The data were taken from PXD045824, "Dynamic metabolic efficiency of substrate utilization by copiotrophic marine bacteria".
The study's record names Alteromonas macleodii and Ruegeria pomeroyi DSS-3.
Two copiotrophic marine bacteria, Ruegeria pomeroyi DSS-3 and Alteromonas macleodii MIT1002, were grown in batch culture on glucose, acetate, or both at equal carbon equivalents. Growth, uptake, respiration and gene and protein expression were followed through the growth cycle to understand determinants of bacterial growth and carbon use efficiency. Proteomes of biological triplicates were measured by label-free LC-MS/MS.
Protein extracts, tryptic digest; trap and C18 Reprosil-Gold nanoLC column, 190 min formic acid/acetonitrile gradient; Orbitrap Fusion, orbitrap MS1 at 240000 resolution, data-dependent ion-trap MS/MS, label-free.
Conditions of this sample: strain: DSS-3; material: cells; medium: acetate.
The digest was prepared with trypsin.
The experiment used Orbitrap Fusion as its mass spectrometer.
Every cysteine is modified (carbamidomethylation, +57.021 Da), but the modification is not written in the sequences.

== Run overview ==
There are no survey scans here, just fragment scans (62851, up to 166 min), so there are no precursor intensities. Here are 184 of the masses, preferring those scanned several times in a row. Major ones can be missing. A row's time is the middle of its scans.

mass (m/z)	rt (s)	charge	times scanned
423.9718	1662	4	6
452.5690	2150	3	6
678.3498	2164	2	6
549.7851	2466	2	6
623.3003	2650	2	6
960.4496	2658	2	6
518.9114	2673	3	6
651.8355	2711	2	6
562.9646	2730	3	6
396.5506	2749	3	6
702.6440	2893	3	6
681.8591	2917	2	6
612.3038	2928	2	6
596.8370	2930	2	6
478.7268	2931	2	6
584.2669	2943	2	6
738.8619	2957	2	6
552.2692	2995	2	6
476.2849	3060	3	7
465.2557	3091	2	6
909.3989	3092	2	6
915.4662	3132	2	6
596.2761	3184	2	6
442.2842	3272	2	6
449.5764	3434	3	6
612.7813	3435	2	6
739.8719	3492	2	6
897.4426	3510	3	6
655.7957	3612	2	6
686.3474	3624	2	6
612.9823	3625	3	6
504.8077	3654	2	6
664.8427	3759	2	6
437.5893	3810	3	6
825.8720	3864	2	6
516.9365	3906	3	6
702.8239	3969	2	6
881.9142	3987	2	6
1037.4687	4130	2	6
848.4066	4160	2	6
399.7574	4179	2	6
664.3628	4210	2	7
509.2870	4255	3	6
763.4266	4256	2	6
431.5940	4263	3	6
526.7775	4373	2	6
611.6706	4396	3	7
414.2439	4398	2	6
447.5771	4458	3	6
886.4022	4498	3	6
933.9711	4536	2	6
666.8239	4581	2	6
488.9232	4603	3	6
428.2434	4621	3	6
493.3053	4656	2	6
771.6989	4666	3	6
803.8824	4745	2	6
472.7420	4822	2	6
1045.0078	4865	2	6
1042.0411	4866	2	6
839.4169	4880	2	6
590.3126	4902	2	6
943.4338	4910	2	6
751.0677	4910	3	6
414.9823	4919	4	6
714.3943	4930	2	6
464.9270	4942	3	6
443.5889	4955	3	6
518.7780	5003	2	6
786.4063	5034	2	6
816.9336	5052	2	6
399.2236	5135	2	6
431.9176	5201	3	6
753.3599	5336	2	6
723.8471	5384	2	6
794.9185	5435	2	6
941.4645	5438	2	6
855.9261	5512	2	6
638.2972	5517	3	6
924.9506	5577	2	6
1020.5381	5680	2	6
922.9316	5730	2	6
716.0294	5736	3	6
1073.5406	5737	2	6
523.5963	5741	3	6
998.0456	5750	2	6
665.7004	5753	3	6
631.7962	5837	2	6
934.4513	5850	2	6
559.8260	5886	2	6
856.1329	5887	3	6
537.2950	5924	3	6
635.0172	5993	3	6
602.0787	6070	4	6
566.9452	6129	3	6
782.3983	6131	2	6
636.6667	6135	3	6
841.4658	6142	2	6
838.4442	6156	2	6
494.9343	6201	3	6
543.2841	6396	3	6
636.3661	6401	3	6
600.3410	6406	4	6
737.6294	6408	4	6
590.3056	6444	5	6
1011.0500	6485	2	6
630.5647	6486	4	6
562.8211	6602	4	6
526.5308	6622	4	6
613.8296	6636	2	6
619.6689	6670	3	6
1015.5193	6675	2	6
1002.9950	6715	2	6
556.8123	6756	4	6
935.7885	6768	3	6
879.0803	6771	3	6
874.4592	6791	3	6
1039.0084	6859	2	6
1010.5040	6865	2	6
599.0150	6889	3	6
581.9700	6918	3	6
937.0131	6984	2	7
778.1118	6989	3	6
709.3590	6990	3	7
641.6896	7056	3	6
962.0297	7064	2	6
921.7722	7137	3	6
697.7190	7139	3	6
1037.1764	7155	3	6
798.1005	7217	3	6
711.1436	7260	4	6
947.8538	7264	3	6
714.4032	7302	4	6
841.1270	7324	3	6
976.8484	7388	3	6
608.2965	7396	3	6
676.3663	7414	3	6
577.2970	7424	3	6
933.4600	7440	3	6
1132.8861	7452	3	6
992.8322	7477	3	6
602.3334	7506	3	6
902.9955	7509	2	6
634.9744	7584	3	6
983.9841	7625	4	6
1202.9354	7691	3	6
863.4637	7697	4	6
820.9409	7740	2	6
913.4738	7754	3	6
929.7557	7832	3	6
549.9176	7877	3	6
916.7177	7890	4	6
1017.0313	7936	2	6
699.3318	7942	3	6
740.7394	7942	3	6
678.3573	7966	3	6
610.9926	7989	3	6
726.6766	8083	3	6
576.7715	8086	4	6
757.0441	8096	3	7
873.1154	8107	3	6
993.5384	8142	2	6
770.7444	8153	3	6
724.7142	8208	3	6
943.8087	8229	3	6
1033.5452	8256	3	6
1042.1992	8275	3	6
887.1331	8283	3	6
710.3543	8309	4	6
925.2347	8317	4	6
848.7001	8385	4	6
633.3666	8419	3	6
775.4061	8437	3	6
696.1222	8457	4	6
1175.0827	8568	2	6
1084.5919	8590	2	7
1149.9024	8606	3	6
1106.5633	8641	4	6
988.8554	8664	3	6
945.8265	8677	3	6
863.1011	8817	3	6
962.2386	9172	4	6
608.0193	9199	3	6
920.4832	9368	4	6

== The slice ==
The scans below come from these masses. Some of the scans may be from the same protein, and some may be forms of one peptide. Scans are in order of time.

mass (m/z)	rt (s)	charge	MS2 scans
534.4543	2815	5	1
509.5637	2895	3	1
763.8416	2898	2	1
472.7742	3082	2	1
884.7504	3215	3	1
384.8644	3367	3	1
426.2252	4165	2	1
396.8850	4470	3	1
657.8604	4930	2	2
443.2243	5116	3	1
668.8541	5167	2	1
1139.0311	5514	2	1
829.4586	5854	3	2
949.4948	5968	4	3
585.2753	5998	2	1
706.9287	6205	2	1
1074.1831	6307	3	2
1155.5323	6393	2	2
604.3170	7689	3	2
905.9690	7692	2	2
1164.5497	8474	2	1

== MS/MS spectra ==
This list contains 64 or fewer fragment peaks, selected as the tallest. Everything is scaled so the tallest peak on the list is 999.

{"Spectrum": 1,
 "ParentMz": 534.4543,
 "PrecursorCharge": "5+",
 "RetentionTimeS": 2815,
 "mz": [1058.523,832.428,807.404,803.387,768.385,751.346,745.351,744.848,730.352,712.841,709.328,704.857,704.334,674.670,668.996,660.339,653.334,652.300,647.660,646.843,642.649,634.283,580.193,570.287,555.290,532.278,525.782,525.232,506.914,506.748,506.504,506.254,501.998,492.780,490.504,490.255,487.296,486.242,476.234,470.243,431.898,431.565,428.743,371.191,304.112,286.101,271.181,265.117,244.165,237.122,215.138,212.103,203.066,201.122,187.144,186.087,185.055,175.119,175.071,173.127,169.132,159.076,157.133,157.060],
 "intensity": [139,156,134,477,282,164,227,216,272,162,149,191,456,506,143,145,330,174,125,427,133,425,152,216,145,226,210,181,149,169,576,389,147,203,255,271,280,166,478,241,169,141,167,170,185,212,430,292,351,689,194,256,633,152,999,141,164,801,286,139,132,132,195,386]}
Likeliest peptide: SDTIDDPNM[Oxidation]KQDGGGHQVSEPLRR
Conf.: 90%
Source protein: DNA topoisomerase 4 subunit A (parC, Q5LVH5)
Ion assignments: a2 (175.071); y1 (175.119); b2-H2O (185.055); b2 (203.066); y4^2+ (271.181); b3-H2O (286.101); b3 (304.112); y12^3+ (431.565); y12^3+ 13C (431.898); y8^2+ (492.780); y15^3+ (555.290); y12^2+ (646.843); y18^3+ (674.670); y20^3+ (751.346); y14^2+ (768.385); y15^2+ (832.428)

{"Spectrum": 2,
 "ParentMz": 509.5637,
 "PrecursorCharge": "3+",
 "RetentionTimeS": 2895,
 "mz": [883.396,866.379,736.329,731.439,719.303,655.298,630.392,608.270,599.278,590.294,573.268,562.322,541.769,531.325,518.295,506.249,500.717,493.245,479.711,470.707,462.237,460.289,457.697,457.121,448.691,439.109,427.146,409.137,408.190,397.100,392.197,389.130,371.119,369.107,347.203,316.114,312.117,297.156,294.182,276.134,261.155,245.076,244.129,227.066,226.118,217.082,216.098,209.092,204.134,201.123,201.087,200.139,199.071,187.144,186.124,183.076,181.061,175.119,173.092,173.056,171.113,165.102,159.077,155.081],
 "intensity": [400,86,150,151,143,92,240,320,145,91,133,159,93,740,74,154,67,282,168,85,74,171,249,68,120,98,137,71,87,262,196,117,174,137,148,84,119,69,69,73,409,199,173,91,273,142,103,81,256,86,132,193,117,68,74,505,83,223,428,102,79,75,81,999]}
Likeliest peptide: EAEDAKFQDTMNK
Conf.: 99%
Source protein: Carnitinyl-CoA dehydratase (caiD-2, Q5LKU4)
Ion assignments: a2 (173.092); b2-H2O (183.076); b2 (201.087); y2-NH3 (244.129); y2 (261.155); b3-H2O (312.117); internal AED (316.114); y3 (392.197); b4-H2O (427.146); internal DAKF (462.237); y4 (493.245); y8^2+ (506.249); y9^2+ (541.769); y10^2+ (599.278); y5 (608.270); y6-NH3 (719.303); y6 (736.329); y7 (883.396)

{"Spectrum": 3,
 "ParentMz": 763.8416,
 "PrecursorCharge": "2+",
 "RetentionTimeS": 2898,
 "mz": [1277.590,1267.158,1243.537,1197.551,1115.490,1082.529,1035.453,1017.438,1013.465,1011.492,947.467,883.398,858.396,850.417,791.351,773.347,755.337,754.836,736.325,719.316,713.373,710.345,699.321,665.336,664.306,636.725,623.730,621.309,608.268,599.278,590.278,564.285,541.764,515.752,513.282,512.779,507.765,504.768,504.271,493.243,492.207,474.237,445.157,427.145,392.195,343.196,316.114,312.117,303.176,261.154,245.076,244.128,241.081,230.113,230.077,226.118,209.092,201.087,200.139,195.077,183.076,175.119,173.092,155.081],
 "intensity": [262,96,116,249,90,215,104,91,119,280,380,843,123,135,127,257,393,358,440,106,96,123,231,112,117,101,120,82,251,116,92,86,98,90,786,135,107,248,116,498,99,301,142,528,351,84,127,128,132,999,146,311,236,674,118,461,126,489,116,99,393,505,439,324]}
The same neutral mass as scan 2, in a different charge state and at about the same time. Recurring here: that scan's y2, y3, y4, y5, y6, y7, y9^2+ and y10^2+.
Likeliest peptide: EAEDAKFQDTMNK
Conf.: 99%
Source protein: Carnitinyl-CoA dehydratase (caiD-2, Q5LKU4)
Ion assignments: a2 (173.092); b2-H2O (183.076); internal AK (200.139); b2 (201.087); y2-NH3 (244.128); internal ED (245.076); y2 (261.154); b3-H2O (312.117); internal AED (316.114); y3 (392.195); b4-H2O (427.145); b4 (445.157); internal FQDT (492.207); y4 (493.243); y9^2+ (541.764); y10-H2O^2+ (590.278); y10^2+ (599.278); y5 (608.268); y12^2+ (699.321); y6 (736.325); precursor-H2O^2+ (754.836); precursor-NH3^2+ (755.337); b7-H2O (773.347); b7 (791.351); y7 (883.398); y8 (1011.492); y9 (1082.529); y10 (1197.551)

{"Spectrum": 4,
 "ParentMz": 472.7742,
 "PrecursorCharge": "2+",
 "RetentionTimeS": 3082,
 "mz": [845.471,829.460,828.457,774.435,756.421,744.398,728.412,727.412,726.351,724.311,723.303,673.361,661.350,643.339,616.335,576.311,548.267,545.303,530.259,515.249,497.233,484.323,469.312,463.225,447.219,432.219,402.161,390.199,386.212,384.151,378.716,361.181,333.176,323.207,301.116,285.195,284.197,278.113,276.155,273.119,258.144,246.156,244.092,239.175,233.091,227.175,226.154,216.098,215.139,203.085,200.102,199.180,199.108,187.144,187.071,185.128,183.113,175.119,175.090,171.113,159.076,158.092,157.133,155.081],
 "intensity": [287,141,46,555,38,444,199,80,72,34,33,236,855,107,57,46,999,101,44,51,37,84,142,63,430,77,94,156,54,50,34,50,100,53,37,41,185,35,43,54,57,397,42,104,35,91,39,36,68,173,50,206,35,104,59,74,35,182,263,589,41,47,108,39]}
Likeliest peptide: VAILTGGGEK
Conf.: 99%
Source protein: Carnitinyl-CoA dehydratase (caiD-2, Q5LKU4)
Ion assignments: internal AI-CO (157.133); internal TG (159.076); b2 (171.113); internal AI (185.128); internal GE (187.071); internal LT-CO (187.144); internal IL-CO (199.180); internal LT (215.139); internal TGG (216.098); internal IL (227.175); internal GGE (244.092); y2-H2O (258.144); internal TGGG (273.119); y2 (276.155); b3 (284.197); internal GGGE (301.116); y3 (333.176); y8-H2O^2+ (378.716); y4 (390.199); y5 (447.219); y6-H2O (530.259); y6 (548.267); y7-H2O (643.339); y7 (661.350); y8-H2O (756.421); y8 (774.435); y9 (845.471)
Probable second peptide in the scan: AMAGALADAR (2+, m/z 473.74): y1 (175.119); b2 (203.085); y2 (246.156); y3 (361.181); y4 (432.219); y5 (545.303); y7 (673.361); y8 (744.398)

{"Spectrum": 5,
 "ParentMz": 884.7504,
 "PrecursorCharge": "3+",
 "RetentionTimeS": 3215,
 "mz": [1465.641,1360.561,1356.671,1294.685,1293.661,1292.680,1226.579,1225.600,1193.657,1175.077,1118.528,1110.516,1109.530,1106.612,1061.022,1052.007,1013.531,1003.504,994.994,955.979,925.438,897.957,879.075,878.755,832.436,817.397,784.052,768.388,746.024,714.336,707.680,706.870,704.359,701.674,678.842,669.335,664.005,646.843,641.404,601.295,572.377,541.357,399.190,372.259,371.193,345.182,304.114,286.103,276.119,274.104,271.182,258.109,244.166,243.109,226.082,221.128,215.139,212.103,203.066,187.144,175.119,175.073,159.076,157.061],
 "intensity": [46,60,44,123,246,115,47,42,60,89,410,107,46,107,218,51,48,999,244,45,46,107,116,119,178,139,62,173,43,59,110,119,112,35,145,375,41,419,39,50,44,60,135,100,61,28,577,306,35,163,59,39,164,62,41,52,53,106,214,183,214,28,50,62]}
Against scan 1, this peptide measures about 16.01 Da lighter. The peaks in common include that scan's b2, b3, y1, y4^2+, y12^2+, y14^2+ and y15^2+.
Likeliest peptide: SDTIDDPNMKQDGGGHQVSEPLRR
Conf.: 99%
Source protein: DNA topoisomerase 4 subunit A (parC, Q5LVH5)
Ion assignments: a2 (175.073); y1 (175.119); internal TI-CO (187.144); b2 (203.066); internal PN (212.103); internal TI (215.139); y4^2+ (271.182); a3 (276.119); b3-H2O (286.103); b3 (304.114); b4-H2O (399.190); y4 (541.357); y12^2+ (646.843); y13^2+ (704.359); y14^2+ (768.388); y22^3+ (817.397); y15^2+ (832.436); precursor-H2O^3+ (878.755); precursor-NH3^3+ (879.075); y16^2+ (897.957); y18-NH3^2+ (994.994); y18^2+ (1003.504); y19-H2O^2+ (1052.007); y19^2+ (1061.022); y20-H2O^2+ (1109.530); y20^2+ (1118.528); y21^2+ (1175.077); y22^2+ (1225.600); y12 (1292.680); b12 (1360.561)
Probable second peptide in the scan: SADADDSGSFTAATVKPK (2+, m/z 884.42): b2 (159.076); y2 (244.166); b3 (274.104); y3 (372.259); y5 (572.377); y12 (1193.657)

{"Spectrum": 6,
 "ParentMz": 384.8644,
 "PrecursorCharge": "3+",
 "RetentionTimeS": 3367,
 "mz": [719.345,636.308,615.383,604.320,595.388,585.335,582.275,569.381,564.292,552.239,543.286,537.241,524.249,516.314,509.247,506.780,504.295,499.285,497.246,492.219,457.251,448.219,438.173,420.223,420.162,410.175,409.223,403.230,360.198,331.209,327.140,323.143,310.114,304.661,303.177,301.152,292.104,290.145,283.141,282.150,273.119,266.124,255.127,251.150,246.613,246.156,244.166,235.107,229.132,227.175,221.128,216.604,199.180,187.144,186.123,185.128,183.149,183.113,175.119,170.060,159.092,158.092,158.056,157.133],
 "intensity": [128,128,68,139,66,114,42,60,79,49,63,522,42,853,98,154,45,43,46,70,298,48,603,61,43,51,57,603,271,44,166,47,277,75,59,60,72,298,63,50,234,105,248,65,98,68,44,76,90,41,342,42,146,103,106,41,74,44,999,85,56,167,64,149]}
Likeliest peptide: TFGKDFPGGAR
Conf.: 99%
Source protein: DNA topoisomerase 4 subunit A (parC, Q5LVH5)
Ion assignments: y1-NH3 (158.092); y1 (175.119); a2 (221.128); y5^2+ (229.132); y2 (246.156); internal PGGA (283.141); internal GKD (301.152); y3 (303.177); y4 (360.198); internal FGKD (448.219); y5 (457.251); y6 (604.320); y7 (719.345)
Probable second peptide in the scan: DGHQVVLIDR (3+, m/z 384.54): y2 (290.145); b3 (310.114); y3 (403.230); b4 (438.173); y4 (516.314); b5 (537.241); y5 (615.383); b6 (636.308)

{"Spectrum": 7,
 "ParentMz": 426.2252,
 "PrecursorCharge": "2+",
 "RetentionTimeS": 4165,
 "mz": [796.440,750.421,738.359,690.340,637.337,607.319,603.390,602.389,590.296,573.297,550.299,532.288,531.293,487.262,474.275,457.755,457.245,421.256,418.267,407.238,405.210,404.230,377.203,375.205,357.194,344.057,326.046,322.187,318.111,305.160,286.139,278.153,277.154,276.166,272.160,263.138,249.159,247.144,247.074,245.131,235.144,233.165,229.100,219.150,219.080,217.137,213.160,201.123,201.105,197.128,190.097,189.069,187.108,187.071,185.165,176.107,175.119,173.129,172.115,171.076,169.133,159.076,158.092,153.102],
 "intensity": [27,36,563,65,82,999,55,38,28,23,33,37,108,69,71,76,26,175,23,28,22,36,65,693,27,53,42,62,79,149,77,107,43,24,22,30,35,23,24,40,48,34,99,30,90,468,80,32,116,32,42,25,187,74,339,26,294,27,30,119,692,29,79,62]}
Likeliest peptide: IMGEVFR
Conf.: 99%
Source protein: Carnitinyl-CoA dehydratase (caiD-2, Q5LKU4)
Ion assignments: y1-NH3 (158.092); internal GE-CO (159.076); y1 (175.119); internal GE (187.071); internal MG (189.069); a2 (217.137); internal VF-CO (219.150); b2 (245.131); internal VF (247.144); internal GEV (286.139); y2-NH3 (305.160); internal MGE (318.111); y2 (322.187); y3-NH3 (404.230); y3 (421.256); y4-H2O (532.288); y4 (550.299); y5-NH3 (590.296); y5 (607.319); y6 (738.359)
Probable second peptide in the scan: VLYVPMK (2+, m/z 425.25): b2 (213.160); y2 (278.153); y3 (375.205); y4 (474.275); y5 (637.337); y6 (750.421)

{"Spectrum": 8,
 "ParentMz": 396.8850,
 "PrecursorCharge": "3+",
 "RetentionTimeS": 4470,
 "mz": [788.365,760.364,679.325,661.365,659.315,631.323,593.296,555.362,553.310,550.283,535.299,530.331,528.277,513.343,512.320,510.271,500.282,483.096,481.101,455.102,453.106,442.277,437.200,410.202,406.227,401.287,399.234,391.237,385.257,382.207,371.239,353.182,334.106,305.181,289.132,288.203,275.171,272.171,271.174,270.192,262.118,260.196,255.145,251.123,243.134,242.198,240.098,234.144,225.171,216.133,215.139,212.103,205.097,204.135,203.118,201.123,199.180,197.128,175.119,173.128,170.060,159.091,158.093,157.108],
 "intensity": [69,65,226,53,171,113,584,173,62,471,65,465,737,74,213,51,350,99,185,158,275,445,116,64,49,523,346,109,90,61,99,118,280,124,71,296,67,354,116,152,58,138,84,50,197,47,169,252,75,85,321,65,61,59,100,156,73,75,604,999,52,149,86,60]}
Likeliest peptide: RLEEMELIR
Conf.: 99%
Source protein: DNA topoisomerase 4 subunit A (parC, Q5LVH5)
Ion assignments: y1-H2O (157.108); y1-NH3 (158.093); y1 (175.119); a2 (242.198); b2 (270.192); y2-NH3 (271.174); y2 (288.203); a3 (371.239); b3-NH3 (382.207); b3 (399.234); y3 (401.287); a4 (500.282); b4-H2O (510.271); y4-H2O (512.320); b4 (528.277); y4 (530.331); a5 (631.323); b5 (659.315); y5 (661.365); a6 (760.364); b6 (788.365)

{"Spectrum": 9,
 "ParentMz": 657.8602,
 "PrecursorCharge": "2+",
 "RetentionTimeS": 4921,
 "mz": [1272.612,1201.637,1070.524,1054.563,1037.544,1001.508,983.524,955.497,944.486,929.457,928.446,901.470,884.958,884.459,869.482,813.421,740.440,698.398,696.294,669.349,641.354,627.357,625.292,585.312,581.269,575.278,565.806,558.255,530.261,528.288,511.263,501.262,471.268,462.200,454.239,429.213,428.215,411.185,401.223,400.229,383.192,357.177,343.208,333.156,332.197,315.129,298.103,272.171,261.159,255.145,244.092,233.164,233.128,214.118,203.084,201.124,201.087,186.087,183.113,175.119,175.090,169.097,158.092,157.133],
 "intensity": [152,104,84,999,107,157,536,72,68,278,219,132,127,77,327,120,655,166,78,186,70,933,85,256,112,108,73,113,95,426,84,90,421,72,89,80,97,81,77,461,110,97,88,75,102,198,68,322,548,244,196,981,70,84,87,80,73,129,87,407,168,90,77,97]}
Likeliest peptide: LFANEIVQGAPR
Conf.: 99%
Source protein: Transcriptional regulator, TetR family (SPO1780, Q5LSI8)
Ion assignments: y1-NH3 (158.092); internal AP (169.097); y1 (175.119); internal AN (186.087); a2 (233.164); internal NE (244.092); y2-NH3 (255.145); b2 (261.159); y2 (272.171); internal ANE (315.129); b3 (332.197); internal FAN (333.156); y3 (343.208); internal NEI (357.177); y4 (400.229); internal ANEI (428.215); b4-NH3 (429.213); internal FANE (462.200); y5-NH3 (511.263); y5 (528.288); b5-NH3 (558.255); b5 (575.278); y6 (627.357); y7 (740.440); y8 (869.482); y9 (983.524); y10-NH3 (1037.544); y10 (1054.563); y11 (1201.637)

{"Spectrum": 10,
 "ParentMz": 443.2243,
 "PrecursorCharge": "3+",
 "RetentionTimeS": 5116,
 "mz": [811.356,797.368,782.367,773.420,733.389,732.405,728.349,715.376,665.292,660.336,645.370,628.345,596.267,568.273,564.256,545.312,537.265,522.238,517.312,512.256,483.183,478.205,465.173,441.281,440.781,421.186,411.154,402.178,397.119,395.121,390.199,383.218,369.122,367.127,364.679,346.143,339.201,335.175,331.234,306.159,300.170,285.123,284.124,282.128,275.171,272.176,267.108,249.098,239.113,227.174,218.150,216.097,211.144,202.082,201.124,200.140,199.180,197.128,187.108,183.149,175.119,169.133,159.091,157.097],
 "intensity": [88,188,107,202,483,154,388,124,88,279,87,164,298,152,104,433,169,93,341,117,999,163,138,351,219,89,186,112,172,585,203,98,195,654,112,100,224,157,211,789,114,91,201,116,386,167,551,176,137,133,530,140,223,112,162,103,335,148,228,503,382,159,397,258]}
Likeliest peptide: HETDLSQWLAK
Conf.: 99%
Source protein: DNA topoisomerase 4 subunit A (parC, Q5LVH5)
Ion assignments: Imm-W (159.091); y2-H2O (200.140); y2-NH3 (201.124); y2 (218.150); a2 (239.113); b2-H2O (249.098); b2 (267.108); y3 (331.234); internal SQW (402.178); b4-H2O (465.173); b4 (483.183); y4 (517.312); a5 (568.273); b5 (596.267); y5-NH3 (628.345); y5 (645.370); b6-H2O (665.292); y6-NH3 (715.376); y6 (732.405); b7 (811.356)

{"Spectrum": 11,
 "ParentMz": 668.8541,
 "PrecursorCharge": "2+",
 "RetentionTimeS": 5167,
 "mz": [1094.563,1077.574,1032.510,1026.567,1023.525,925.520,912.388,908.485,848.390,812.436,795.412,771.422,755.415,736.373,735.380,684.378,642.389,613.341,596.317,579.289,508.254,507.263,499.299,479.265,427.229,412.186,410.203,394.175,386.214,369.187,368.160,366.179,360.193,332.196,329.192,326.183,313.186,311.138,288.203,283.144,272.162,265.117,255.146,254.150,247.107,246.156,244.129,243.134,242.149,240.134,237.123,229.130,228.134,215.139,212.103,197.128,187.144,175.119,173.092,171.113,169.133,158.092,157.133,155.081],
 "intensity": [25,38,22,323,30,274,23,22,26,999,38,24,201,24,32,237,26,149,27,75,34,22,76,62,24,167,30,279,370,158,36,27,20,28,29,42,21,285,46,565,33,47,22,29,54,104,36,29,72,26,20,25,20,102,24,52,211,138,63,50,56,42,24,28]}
Likeliest peptide: FYTIGAANLPGGR
Conf.: 99%
Source protein: DNA topoisomerase 4 subunit A (parC, Q5LVH5)
Ion assignments: internal PG (155.081); y1-NH3 (158.092); internal IG (171.113); y1 (175.119); internal TI-CO (187.144); internal TI-H2O (197.128); internal PGG (212.103); internal TI (215.139); internal NL (228.134); internal YT-CO (237.123); internal IGA (242.149); internal YT-H2O (247.107); internal TIG-H2O (254.150); internal YT (265.117); internal TIG (272.162); a2 (283.144); b2 (311.138); internal IGAA (313.186); y4-NH3 (369.187); y4 (386.214); b3-H2O (394.175); b3 (412.186); y5 (499.299); b4-H2O (507.263); y6-NH3 (596.317); y6 (613.341); y7 (684.378); y8 (755.415); y9-NH3 (795.412); y9 (812.436); y10-NH3 (908.485); y10 (925.520); y11 (1026.567)

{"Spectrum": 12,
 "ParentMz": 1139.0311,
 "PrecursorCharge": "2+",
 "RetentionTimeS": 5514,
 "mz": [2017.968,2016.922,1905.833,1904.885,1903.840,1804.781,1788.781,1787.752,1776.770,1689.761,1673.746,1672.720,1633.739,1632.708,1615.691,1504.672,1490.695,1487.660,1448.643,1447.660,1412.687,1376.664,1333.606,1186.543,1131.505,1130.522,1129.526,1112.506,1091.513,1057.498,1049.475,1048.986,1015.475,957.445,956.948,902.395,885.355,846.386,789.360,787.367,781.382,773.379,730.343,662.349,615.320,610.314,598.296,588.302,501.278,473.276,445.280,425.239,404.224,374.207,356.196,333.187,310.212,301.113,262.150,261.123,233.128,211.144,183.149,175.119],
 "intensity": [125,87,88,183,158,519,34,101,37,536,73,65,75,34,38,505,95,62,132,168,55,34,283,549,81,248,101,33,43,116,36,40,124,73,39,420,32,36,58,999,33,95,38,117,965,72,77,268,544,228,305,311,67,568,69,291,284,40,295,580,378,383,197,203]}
Likeliest peptide: YPLVDGQGNFGNIDGDNPAASR
Conf.: 99%
Source protein: DNA topoisomerase 4 subunit A (parC, Q5LVH5)
Ion assignments: y1 (175.119); internal PL-CO (183.149); internal PL (211.144); a2 (233.128); b2 (261.123); y2 (262.150); internal DGQ (301.113); internal PLV (310.212); y3 (333.187); b3-H2O (356.196); b3 (374.207); y4 (404.224); internal PLVD (425.239); a4 (445.280); b4 (473.276); y5 (501.278); b5 (588.302); y6-NH3 (598.296); internal PLVDGQ (610.314); y6 (615.320); y7 (730.343); b7 (773.379); y8 (787.367); y9 (902.395); y10 (1015.475); y21-NH3^2+ (1048.986); y21^2+ (1057.498); b10 (1091.513); y11 (1129.526); precursor-NH3^2+ (1130.522); b11-NH3 (1131.505); y12 (1186.543); y13 (1333.606); y14 (1447.660); y15-NH3 (1487.660); b14 (1490.695); y15 (1504.672); y17-NH3 (1672.720); y17 (1689.761); b17 (1776.770); y18-NH3 (1787.752); y18 (1804.781); y19 (1903.840); y20 (2016.922)

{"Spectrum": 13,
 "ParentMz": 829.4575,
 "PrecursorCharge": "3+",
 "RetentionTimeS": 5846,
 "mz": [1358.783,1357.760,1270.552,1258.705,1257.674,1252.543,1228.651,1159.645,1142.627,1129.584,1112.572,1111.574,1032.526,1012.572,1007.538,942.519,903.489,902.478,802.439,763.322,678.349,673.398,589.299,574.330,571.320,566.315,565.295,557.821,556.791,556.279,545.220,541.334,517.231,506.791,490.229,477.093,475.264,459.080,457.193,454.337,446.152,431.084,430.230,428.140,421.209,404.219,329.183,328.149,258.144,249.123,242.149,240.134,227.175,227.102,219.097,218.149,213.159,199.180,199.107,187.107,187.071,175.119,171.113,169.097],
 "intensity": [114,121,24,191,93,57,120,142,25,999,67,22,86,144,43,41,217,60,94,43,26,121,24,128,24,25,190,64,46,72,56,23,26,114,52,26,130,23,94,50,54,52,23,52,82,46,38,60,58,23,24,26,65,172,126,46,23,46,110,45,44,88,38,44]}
Likeliest peptide: KLLVASTAGNGFVVPETEVVAQTR
Conf.: 99%
Source protein: DNA topoisomerase 4 subunit A (parC, Q5LVH5)
Ion assignments: internal VA (171.113); y1 (175.119); internal PE-CO (199.107); internal LL-CO (199.180); internal LV (213.159); internal PE (227.102); internal LL (227.175); internal VAS-H2O (240.134); internal VAS (258.144); internal PET (328.149); b4 (454.337); internal PETE (457.193); y4 (475.264); b11^2+ (506.791); y10^2+ (565.295); b12-H2O^2+ (571.320); y5 (574.330); y6 (673.398); y7 (802.439); y8 (903.489); b11 (1012.572); y9 (1032.526); y10-H2O (1111.574); y10 (1129.584); b12-NH3 (1142.627); b12 (1159.645); y11 (1228.651); b13 (1258.705)

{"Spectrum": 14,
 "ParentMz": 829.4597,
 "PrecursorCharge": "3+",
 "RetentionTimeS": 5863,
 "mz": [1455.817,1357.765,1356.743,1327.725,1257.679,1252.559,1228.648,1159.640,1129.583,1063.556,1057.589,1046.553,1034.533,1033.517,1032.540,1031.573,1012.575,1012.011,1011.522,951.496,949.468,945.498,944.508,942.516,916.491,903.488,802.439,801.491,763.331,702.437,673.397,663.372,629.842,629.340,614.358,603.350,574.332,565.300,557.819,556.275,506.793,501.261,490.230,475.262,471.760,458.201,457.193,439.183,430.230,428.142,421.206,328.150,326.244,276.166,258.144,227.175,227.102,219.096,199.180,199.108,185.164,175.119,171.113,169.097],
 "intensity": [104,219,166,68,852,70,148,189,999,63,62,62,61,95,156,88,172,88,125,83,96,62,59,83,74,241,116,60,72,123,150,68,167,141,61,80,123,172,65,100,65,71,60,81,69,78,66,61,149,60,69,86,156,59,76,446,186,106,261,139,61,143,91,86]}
Same precursor as scan 13 and at about the same time. The peaks in common include scan 13's y5, y6, y7, y8, y9, y10, y10^2+ and y11.
Likeliest peptide: KLLVASTAGNGFVVPETEVVAQTR
Conf.: 99%
Source protein: DNA topoisomerase 4 subunit A (parC, Q5LVH5)
Ion assignments: y1 (175.119); internal VAS (258.144); y2 (276.166); internal LLV (326.244); internal PET (328.150); internal PETE (457.193); y4 (475.262); b11^2+ (506.793); y10^2+ (565.300); y5 (574.332); y6 (673.397); y7 (802.439); y8 (903.488); b11 (1012.575); y9 (1032.540); y10 (1129.583); b12 (1159.640); y11 (1228.648); y12 (1327.725); b14 (1357.765)

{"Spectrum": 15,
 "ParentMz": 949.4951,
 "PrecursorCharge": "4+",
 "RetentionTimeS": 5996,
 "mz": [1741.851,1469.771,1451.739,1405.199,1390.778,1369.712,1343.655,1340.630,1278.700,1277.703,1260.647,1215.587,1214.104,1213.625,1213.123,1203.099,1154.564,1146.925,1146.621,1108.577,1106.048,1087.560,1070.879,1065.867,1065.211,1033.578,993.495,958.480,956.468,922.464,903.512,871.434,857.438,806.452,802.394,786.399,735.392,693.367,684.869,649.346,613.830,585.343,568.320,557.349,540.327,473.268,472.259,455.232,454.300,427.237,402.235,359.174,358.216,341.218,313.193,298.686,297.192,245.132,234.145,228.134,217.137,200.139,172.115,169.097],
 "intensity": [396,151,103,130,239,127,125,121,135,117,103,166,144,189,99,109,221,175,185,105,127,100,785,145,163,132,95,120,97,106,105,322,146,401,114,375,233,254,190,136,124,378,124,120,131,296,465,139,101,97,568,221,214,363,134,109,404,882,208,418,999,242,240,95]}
Likeliest peptide: no confident match

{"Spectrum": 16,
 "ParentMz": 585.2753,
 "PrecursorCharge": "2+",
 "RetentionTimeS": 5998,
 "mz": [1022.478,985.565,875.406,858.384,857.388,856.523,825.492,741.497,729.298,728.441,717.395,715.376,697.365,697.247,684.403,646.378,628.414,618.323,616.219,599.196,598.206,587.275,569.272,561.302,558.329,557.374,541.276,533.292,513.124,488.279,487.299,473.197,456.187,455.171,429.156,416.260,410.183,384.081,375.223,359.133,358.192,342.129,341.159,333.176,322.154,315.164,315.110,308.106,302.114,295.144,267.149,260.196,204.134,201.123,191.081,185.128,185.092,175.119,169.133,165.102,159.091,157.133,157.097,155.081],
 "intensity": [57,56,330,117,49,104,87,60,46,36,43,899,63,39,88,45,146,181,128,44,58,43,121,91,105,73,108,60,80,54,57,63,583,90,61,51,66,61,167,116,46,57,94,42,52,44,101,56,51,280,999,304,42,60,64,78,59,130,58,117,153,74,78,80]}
Likeliest peptide: FFCPGWDLK
Conf.: 99%
Source protein: Carnitinyl-CoA dehydratase (caiD-2, Q5LKU4)
Ion assignments: internal PG (155.081); Imm-W (159.091); y2 (260.196); a2 (267.149); b2 (295.144); internal WD (302.114); internal FC (308.106); internal CPG (315.110); internal PGW (341.159); y6^2+ (358.192); internal GWD (359.133); y3 (375.223); b3 (455.171); internal PGWD (456.187); y4 (561.302); internal PGWDL (569.272); y5 (618.323); y6-H2O (697.365); y6 (715.376); y7-H2O (857.388); y7-NH3 (858.384); y7 (875.406); y8 (1022.478)

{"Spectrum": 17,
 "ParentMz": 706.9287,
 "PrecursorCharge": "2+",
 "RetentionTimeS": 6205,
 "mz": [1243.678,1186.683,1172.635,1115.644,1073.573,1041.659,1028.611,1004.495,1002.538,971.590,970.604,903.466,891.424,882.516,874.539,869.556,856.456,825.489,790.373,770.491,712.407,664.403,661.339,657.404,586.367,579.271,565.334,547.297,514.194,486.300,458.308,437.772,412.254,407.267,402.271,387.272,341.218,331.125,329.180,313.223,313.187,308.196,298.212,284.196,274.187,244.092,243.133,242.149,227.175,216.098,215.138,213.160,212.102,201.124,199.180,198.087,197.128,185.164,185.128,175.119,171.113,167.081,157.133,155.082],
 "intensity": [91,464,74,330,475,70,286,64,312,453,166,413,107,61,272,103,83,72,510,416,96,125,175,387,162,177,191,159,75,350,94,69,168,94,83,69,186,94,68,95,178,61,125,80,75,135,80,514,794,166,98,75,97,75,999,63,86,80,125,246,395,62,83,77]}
Likeliest peptide: LLASGPPLVYAAIK
Conf.: 99%
Source protein: Carnitinyl-CoA dehydratase (caiD-2, Q5LKU4)
Ion assignments: internal ASG-H2O (198.087); a2 (199.180); internal ASG (216.098); b2 (227.175); b3 (298.212); internal PPL (308.196); y3-H2O (313.223); internal LASG (329.180); y4 (402.271); internal PPLV (407.267); y8^2+ (437.772); y9^2+ (486.300); y5 (565.334); y6 (664.403); y8 (874.539); y9 (971.590); y10 (1028.611); y11 (1115.644); y12 (1186.683)

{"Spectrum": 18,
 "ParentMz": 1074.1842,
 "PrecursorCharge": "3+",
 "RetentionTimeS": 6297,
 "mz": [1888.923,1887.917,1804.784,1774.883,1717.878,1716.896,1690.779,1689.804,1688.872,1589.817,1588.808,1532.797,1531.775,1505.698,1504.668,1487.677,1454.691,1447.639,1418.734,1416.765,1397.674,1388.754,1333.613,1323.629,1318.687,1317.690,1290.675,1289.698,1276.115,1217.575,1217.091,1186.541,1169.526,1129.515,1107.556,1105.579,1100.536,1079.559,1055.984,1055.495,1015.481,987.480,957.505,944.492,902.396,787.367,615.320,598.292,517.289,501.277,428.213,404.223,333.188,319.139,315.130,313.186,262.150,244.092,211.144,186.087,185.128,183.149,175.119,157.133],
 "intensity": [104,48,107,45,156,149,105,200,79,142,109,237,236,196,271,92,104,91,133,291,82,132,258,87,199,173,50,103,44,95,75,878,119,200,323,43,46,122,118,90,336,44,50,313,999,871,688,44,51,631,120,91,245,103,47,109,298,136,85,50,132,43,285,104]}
Relative to scan 12, this peptide measures about 943.48 Da heavier. Shared peaks include that scan's y9, y10, y11, y12, y13, y14, y15 and y18. Moved by the same mass: scan 12's b3 to 1317.690 (b11 here), b4 to 1416.765 (b12 here), b5 to 1531.775 (b13 here).
Likeliest peptide: LAQDFNVRYPLVDGQGNFGNIDGDNPAASR
Conf.: 99%
Source protein: DNA topoisomerase 4 subunit A (parC, Q5LVH5)
Ion assignments: a2 (157.133); y1 (175.119); internal PL-CO (183.149); b2 (185.128); internal GQ (186.087); internal PL (211.144); internal QD (244.092); y2 (262.150); b3 (313.186); internal AQD (315.130); internal GNF (319.139); y3 (333.188); y4 (404.223); b4 (428.213); y5 (501.277); internal FNVR (517.289); y6-NH3 (598.292); y6 (615.320); y8 (787.367); y9 (902.396); b8 (944.492); y10 (1015.481); a9 (1079.559); b9 (1107.556); y11 (1129.515); y12-NH3 (1169.526); y12 (1186.541); y23^2+ (1217.091); b22^2+ (1217.575); a11 (1289.698); b11 (1317.690); b11 13C (1318.687); y25^2+ (1323.629); y13 (1333.613); b12 (1416.765); y14 (1447.639); y27^2+ (1454.691); y15 (1504.668); b13 (1531.775); b14 (1588.808); b14 13C (1589.817); y18 (1804.784); b17 (1887.917); b17 13C (1888.923)

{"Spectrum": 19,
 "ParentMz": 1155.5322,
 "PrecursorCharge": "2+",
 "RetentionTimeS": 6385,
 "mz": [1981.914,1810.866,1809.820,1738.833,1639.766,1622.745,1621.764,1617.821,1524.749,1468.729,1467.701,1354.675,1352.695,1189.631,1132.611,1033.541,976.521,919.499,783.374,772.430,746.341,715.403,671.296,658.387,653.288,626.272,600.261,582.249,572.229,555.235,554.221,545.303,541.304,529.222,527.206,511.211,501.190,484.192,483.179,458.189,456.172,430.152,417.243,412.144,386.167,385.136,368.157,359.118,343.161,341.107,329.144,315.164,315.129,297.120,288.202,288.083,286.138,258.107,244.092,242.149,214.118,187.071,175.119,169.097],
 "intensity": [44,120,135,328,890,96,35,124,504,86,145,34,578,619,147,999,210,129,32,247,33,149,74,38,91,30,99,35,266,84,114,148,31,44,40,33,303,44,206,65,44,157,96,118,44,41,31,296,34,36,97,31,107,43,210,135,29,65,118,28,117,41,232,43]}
Likeliest peptide: AAADGDAVDGDYGVGGFGGLQELR
Conf.: 99%
Source protein: Carnitinyl-CoA dehydratase (caiD-2, Q5LKU4)
Ion assignments: y1 (175.119); internal AD (187.071); b3 (214.118); internal LQ (242.149); internal ADG (244.092); internal QE (258.107); internal DAV (286.138); internal DGD (288.083); y2 (288.202); internal AADG (315.129); b4 (329.144); internal GDAV (343.161); internal ADGD (359.118); b5-H2O (368.157); b5 (386.167); y3 (417.243); b6-H2O (483.179); b6 (501.190); y4 (545.303); b7-H2O (554.221); b7 (572.229); b8-H2O (653.288); y5 (658.387); b8 (671.296); y6 (715.403); y7 (772.430); y8 (919.499); y9 (976.521); y10 (1033.541); y11 (1132.611); y12 (1189.631); y13 (1352.695); y15 (1524.749); y16-H2O (1621.764); y16-NH3 (1622.745); y16 (1639.766); y17 (1738.833); y20 (1981.914)

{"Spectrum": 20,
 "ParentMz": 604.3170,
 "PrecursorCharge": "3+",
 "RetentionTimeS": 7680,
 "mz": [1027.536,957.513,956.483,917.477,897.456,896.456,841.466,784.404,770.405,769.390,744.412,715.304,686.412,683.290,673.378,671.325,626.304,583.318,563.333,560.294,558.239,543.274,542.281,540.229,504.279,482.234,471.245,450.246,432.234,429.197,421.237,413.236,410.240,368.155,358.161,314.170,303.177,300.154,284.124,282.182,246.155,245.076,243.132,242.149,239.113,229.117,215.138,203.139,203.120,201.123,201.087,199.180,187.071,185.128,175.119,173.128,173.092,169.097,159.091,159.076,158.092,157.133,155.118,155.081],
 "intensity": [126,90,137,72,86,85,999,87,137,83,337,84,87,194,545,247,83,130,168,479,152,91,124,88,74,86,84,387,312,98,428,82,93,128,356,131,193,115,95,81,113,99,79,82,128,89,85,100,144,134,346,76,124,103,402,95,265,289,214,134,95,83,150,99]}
Likeliest peptide: AEIEDLLADPALQWAR
Conf.: 99%
Source protein: DNA topoisomerase 4 subunit A (parC, Q5LVH5)
Ion assignments: internal LA-CO (157.133); y1-NH3 (158.092); internal AD-CO (159.076); Imm-W (159.091); internal PA (169.097); a2 (173.092); y1 (175.119); internal LA (185.128); internal AD (187.071); b2 (201.087); internal DL-CO (201.123); internal EI-CO (215.138); internal DL (229.117); internal LQ (242.149); internal EI (243.132); internal ED (245.076); y2 (246.155); internal PAL (282.182); internal ADP (284.124); internal LAD (300.154); b3 (314.170); internal IED (358.161); internal PALQ (410.240); internal DLLA (413.236); y7^2+ (421.237); y3 (432.234); internal IEDL (471.245); b5-H2O (540.229); y4-H2O (542.281); b5 (558.239); y4 (560.294); b6 (671.325); y5 (673.378); y6 (744.412); b7 (784.404); y7 (841.466); y8 (956.483); y9 (1027.536)

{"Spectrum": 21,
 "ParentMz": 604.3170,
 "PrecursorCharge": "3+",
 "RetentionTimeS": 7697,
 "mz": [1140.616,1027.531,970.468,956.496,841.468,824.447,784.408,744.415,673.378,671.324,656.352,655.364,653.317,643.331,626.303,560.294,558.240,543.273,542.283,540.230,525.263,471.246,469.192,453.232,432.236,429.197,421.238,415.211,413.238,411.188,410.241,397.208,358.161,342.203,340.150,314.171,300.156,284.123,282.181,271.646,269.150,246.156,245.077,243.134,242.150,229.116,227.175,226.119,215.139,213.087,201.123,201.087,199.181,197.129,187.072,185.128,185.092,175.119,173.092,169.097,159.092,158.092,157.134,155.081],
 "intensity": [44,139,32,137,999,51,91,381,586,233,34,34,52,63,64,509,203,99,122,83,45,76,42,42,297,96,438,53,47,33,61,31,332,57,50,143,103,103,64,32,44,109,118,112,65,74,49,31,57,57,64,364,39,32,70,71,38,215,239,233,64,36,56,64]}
Same precursor as scan 20 and at about the same time. Shared peaks include scan 20's y3, y4, y5, y6, y7, y7^2+, y8 and y9.
Likeliest peptide: AEIEDLLADPALQWAR
Conf.: 98%
Source protein: DNA topoisomerase 4 subunit A (parC, Q5LVH5)
Ion assignments: internal LA-CO (157.134); y1-NH3 (158.092); Imm-W (159.092); internal PA (169.097); a2 (173.092); y1 (175.119); internal DP-CO (185.092); internal LA (185.128); internal AD (187.072); internal LL-CO (199.181); b2 (201.087); internal DP (213.087); internal EI-CO (215.139); internal LL (227.175); internal LQ (242.150); internal EI (243.134); internal ED (245.077); y2 (246.156); internal PAL (282.181); internal ADP (284.123); internal LAD (300.156); b3 (314.171); internal IED-H2O (340.150); internal DLL (342.203); internal IED (358.161); internal LADP (397.208); internal PALQ (410.241); internal DLLA (413.238); y3-NH3 (415.211); y7^2+ (421.238); y3 (432.236); internal IEDL (471.246); b5-H2O (540.230); y4-H2O (542.283); y4-NH3 (543.273); b5 (558.240); y4 (560.294); a6 (643.331); b6-H2O (653.317); y5-NH3 (656.352); b6 (671.324); y5 (673.378); y6 (744.415); b7 (784.408); y7-NH3 (824.447); y7 (841.468); y8 (956.496); b9 (970.468); y9 (1027.531); y10 (1140.616)

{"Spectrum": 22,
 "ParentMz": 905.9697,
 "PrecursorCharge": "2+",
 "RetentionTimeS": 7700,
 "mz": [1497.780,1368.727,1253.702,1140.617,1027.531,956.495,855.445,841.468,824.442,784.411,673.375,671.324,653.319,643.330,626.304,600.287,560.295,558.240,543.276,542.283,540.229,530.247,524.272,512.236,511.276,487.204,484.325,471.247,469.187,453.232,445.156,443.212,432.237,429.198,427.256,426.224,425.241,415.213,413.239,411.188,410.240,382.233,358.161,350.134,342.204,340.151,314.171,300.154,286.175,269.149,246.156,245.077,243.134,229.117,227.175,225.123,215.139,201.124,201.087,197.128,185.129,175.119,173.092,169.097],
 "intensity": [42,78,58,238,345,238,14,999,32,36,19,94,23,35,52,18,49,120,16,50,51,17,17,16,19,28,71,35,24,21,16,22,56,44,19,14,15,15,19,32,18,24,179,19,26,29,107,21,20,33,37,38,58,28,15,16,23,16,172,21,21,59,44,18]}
Same neutral mass as scan 20, in a different charge state and at about the same time. Shared peaks include scan 20's y1, y2, y3, y4, y5, y7, y8 and y9.
Likeliest peptide: AEIEDLLADPALQWAR
Conf.: 99%
Source protein: DNA topoisomerase 4 subunit A (parC, Q5LVH5)
Ion assignments: internal PA (169.097); a2 (173.092); y1 (175.119); internal LA (185.129); b2 (201.087); internal DL-CO (201.124); internal EI-CO (215.139); internal EI-H2O (225.123); internal LL (227.175); internal DL (229.117); internal EI (243.134); internal ED (245.077); y2 (246.156); a3 (286.175); internal LAD (300.154); b3 (314.171); internal IED-H2O (340.151); internal DLL (342.204); internal IED (358.161); internal PALQ (410.240); internal DLLA (413.239); y3-NH3 (415.213); y3 (432.237); b4 (443.212); internal IEDL (471.247); internal EIED (487.204); a5 (530.247); b5-H2O (540.229); y4-H2O (542.283); b5 (558.240); y4 (560.295); a6 (643.330); b6-H2O (653.319); b6 (671.324); y5 (673.375); b7 (784.411); y7-NH3 (824.442); y7 (841.468); b8 (855.445); y8 (956.495); y9 (1027.531); y10 (1140.617); y11 (1253.702); y12 (1368.727); y13 (1497.780)

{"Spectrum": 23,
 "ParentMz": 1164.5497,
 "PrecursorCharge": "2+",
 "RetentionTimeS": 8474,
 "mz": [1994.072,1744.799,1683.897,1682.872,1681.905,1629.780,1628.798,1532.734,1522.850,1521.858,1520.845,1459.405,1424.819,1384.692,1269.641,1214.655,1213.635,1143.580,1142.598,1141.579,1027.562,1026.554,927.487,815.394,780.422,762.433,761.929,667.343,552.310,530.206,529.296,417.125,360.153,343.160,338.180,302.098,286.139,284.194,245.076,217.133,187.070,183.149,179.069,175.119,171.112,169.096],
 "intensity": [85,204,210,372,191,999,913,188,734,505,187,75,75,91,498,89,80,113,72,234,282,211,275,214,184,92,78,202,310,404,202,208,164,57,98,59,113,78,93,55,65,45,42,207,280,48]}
Likeliest peptide: AVLGDEDPFDGADVFLDTLYR
Conf.: 99%
Source protein: Transcriptional regulator, TetR family (SPO1780, Q5LSI8)
Ion assignments: b2 (171.112); y1 (175.119); b3 (284.194); internal LGD (286.139); internal GDE (302.098); y2 (338.180); internal GADV (343.160); internal DPF (360.153); internal GDED (417.125); y4 (552.310); y5 (667.343); y6 (780.422); y7 (927.487); y8 (1026.554); y9 (1141.579); y11 (1269.641); y14 (1628.798)

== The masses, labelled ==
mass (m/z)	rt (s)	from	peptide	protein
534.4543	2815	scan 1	SDTIDDPNM[Oxidation]KQDGGGHQVSEPLRR	parC
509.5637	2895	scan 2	EAEDAKFQDTMNK	caiD-2
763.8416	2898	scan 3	EAEDAKFQDTMNK	caiD-2
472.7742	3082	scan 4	VAILTGGGEK	caiD-2
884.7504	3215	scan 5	SDTIDDPNMKQDGGGHQVSEPLRR	parC
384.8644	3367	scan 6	TFGKDFPGGAR	parC
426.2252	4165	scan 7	IMGEVFR	caiD-2
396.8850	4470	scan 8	RLEEMELIR	parC
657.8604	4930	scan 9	LFANEIVQGAPR	Transcriptional regulator, TetR family (Q5LSI8)
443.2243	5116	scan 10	HETDLSQWLAK	parC
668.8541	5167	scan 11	FYTIGAANLPGGR	parC
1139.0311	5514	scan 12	YPLVDGQGNFGNIDGDNPAASR	parC
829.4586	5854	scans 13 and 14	KLLVASTAGNGFVVPETEVVAQTR	parC
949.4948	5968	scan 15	unlabelled	-
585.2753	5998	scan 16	FFCPGWDLK	caiD-2
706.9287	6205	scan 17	LLASGPPLVYAAIK	caiD-2
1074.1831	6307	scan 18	LAQDFNVRYPLVDGQGNFGNIDGDNPAASR	parC
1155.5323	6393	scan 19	AAADGDAVDGDYGVGGFGGLQELR	caiD-2
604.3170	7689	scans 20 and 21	AEIEDLLADPALQWAR	parC
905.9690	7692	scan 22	AEIEDLLADPALQWAR	parC
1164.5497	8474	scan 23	AVLGDEDPFDGADVFLDTLYR	Transcriptional regulator, TetR family (Q5LSI8)

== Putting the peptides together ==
- Scans 1, 5, 6, 8, 10, 11, 12, 13, 14, 18, 20, 21 and 22: 9 peptides of DNA topoisomerase 4 subunit A (parC, Q5LVH5). These scans cover residues 2-25, 102-131, 464-472, 482-497, 508-518, 594-606, 635-658 and 753-763 of its 782 residues.
- Scans 2, 3, 4, 7, 16, 17 and 19: 6 peptides of Carnitinyl-CoA dehydratase (caiD-2, Q5LKU4). These scans cover residues 34-40, 50-92, 195-208 and 213-225 of its 261 residues.
- Scans 9 and 23: 2 peptides of Transcriptional regulator, TetR family (SPO1780, Q5LSI8). These scans cover residues 109-120 and 177-197 of its 205 residues.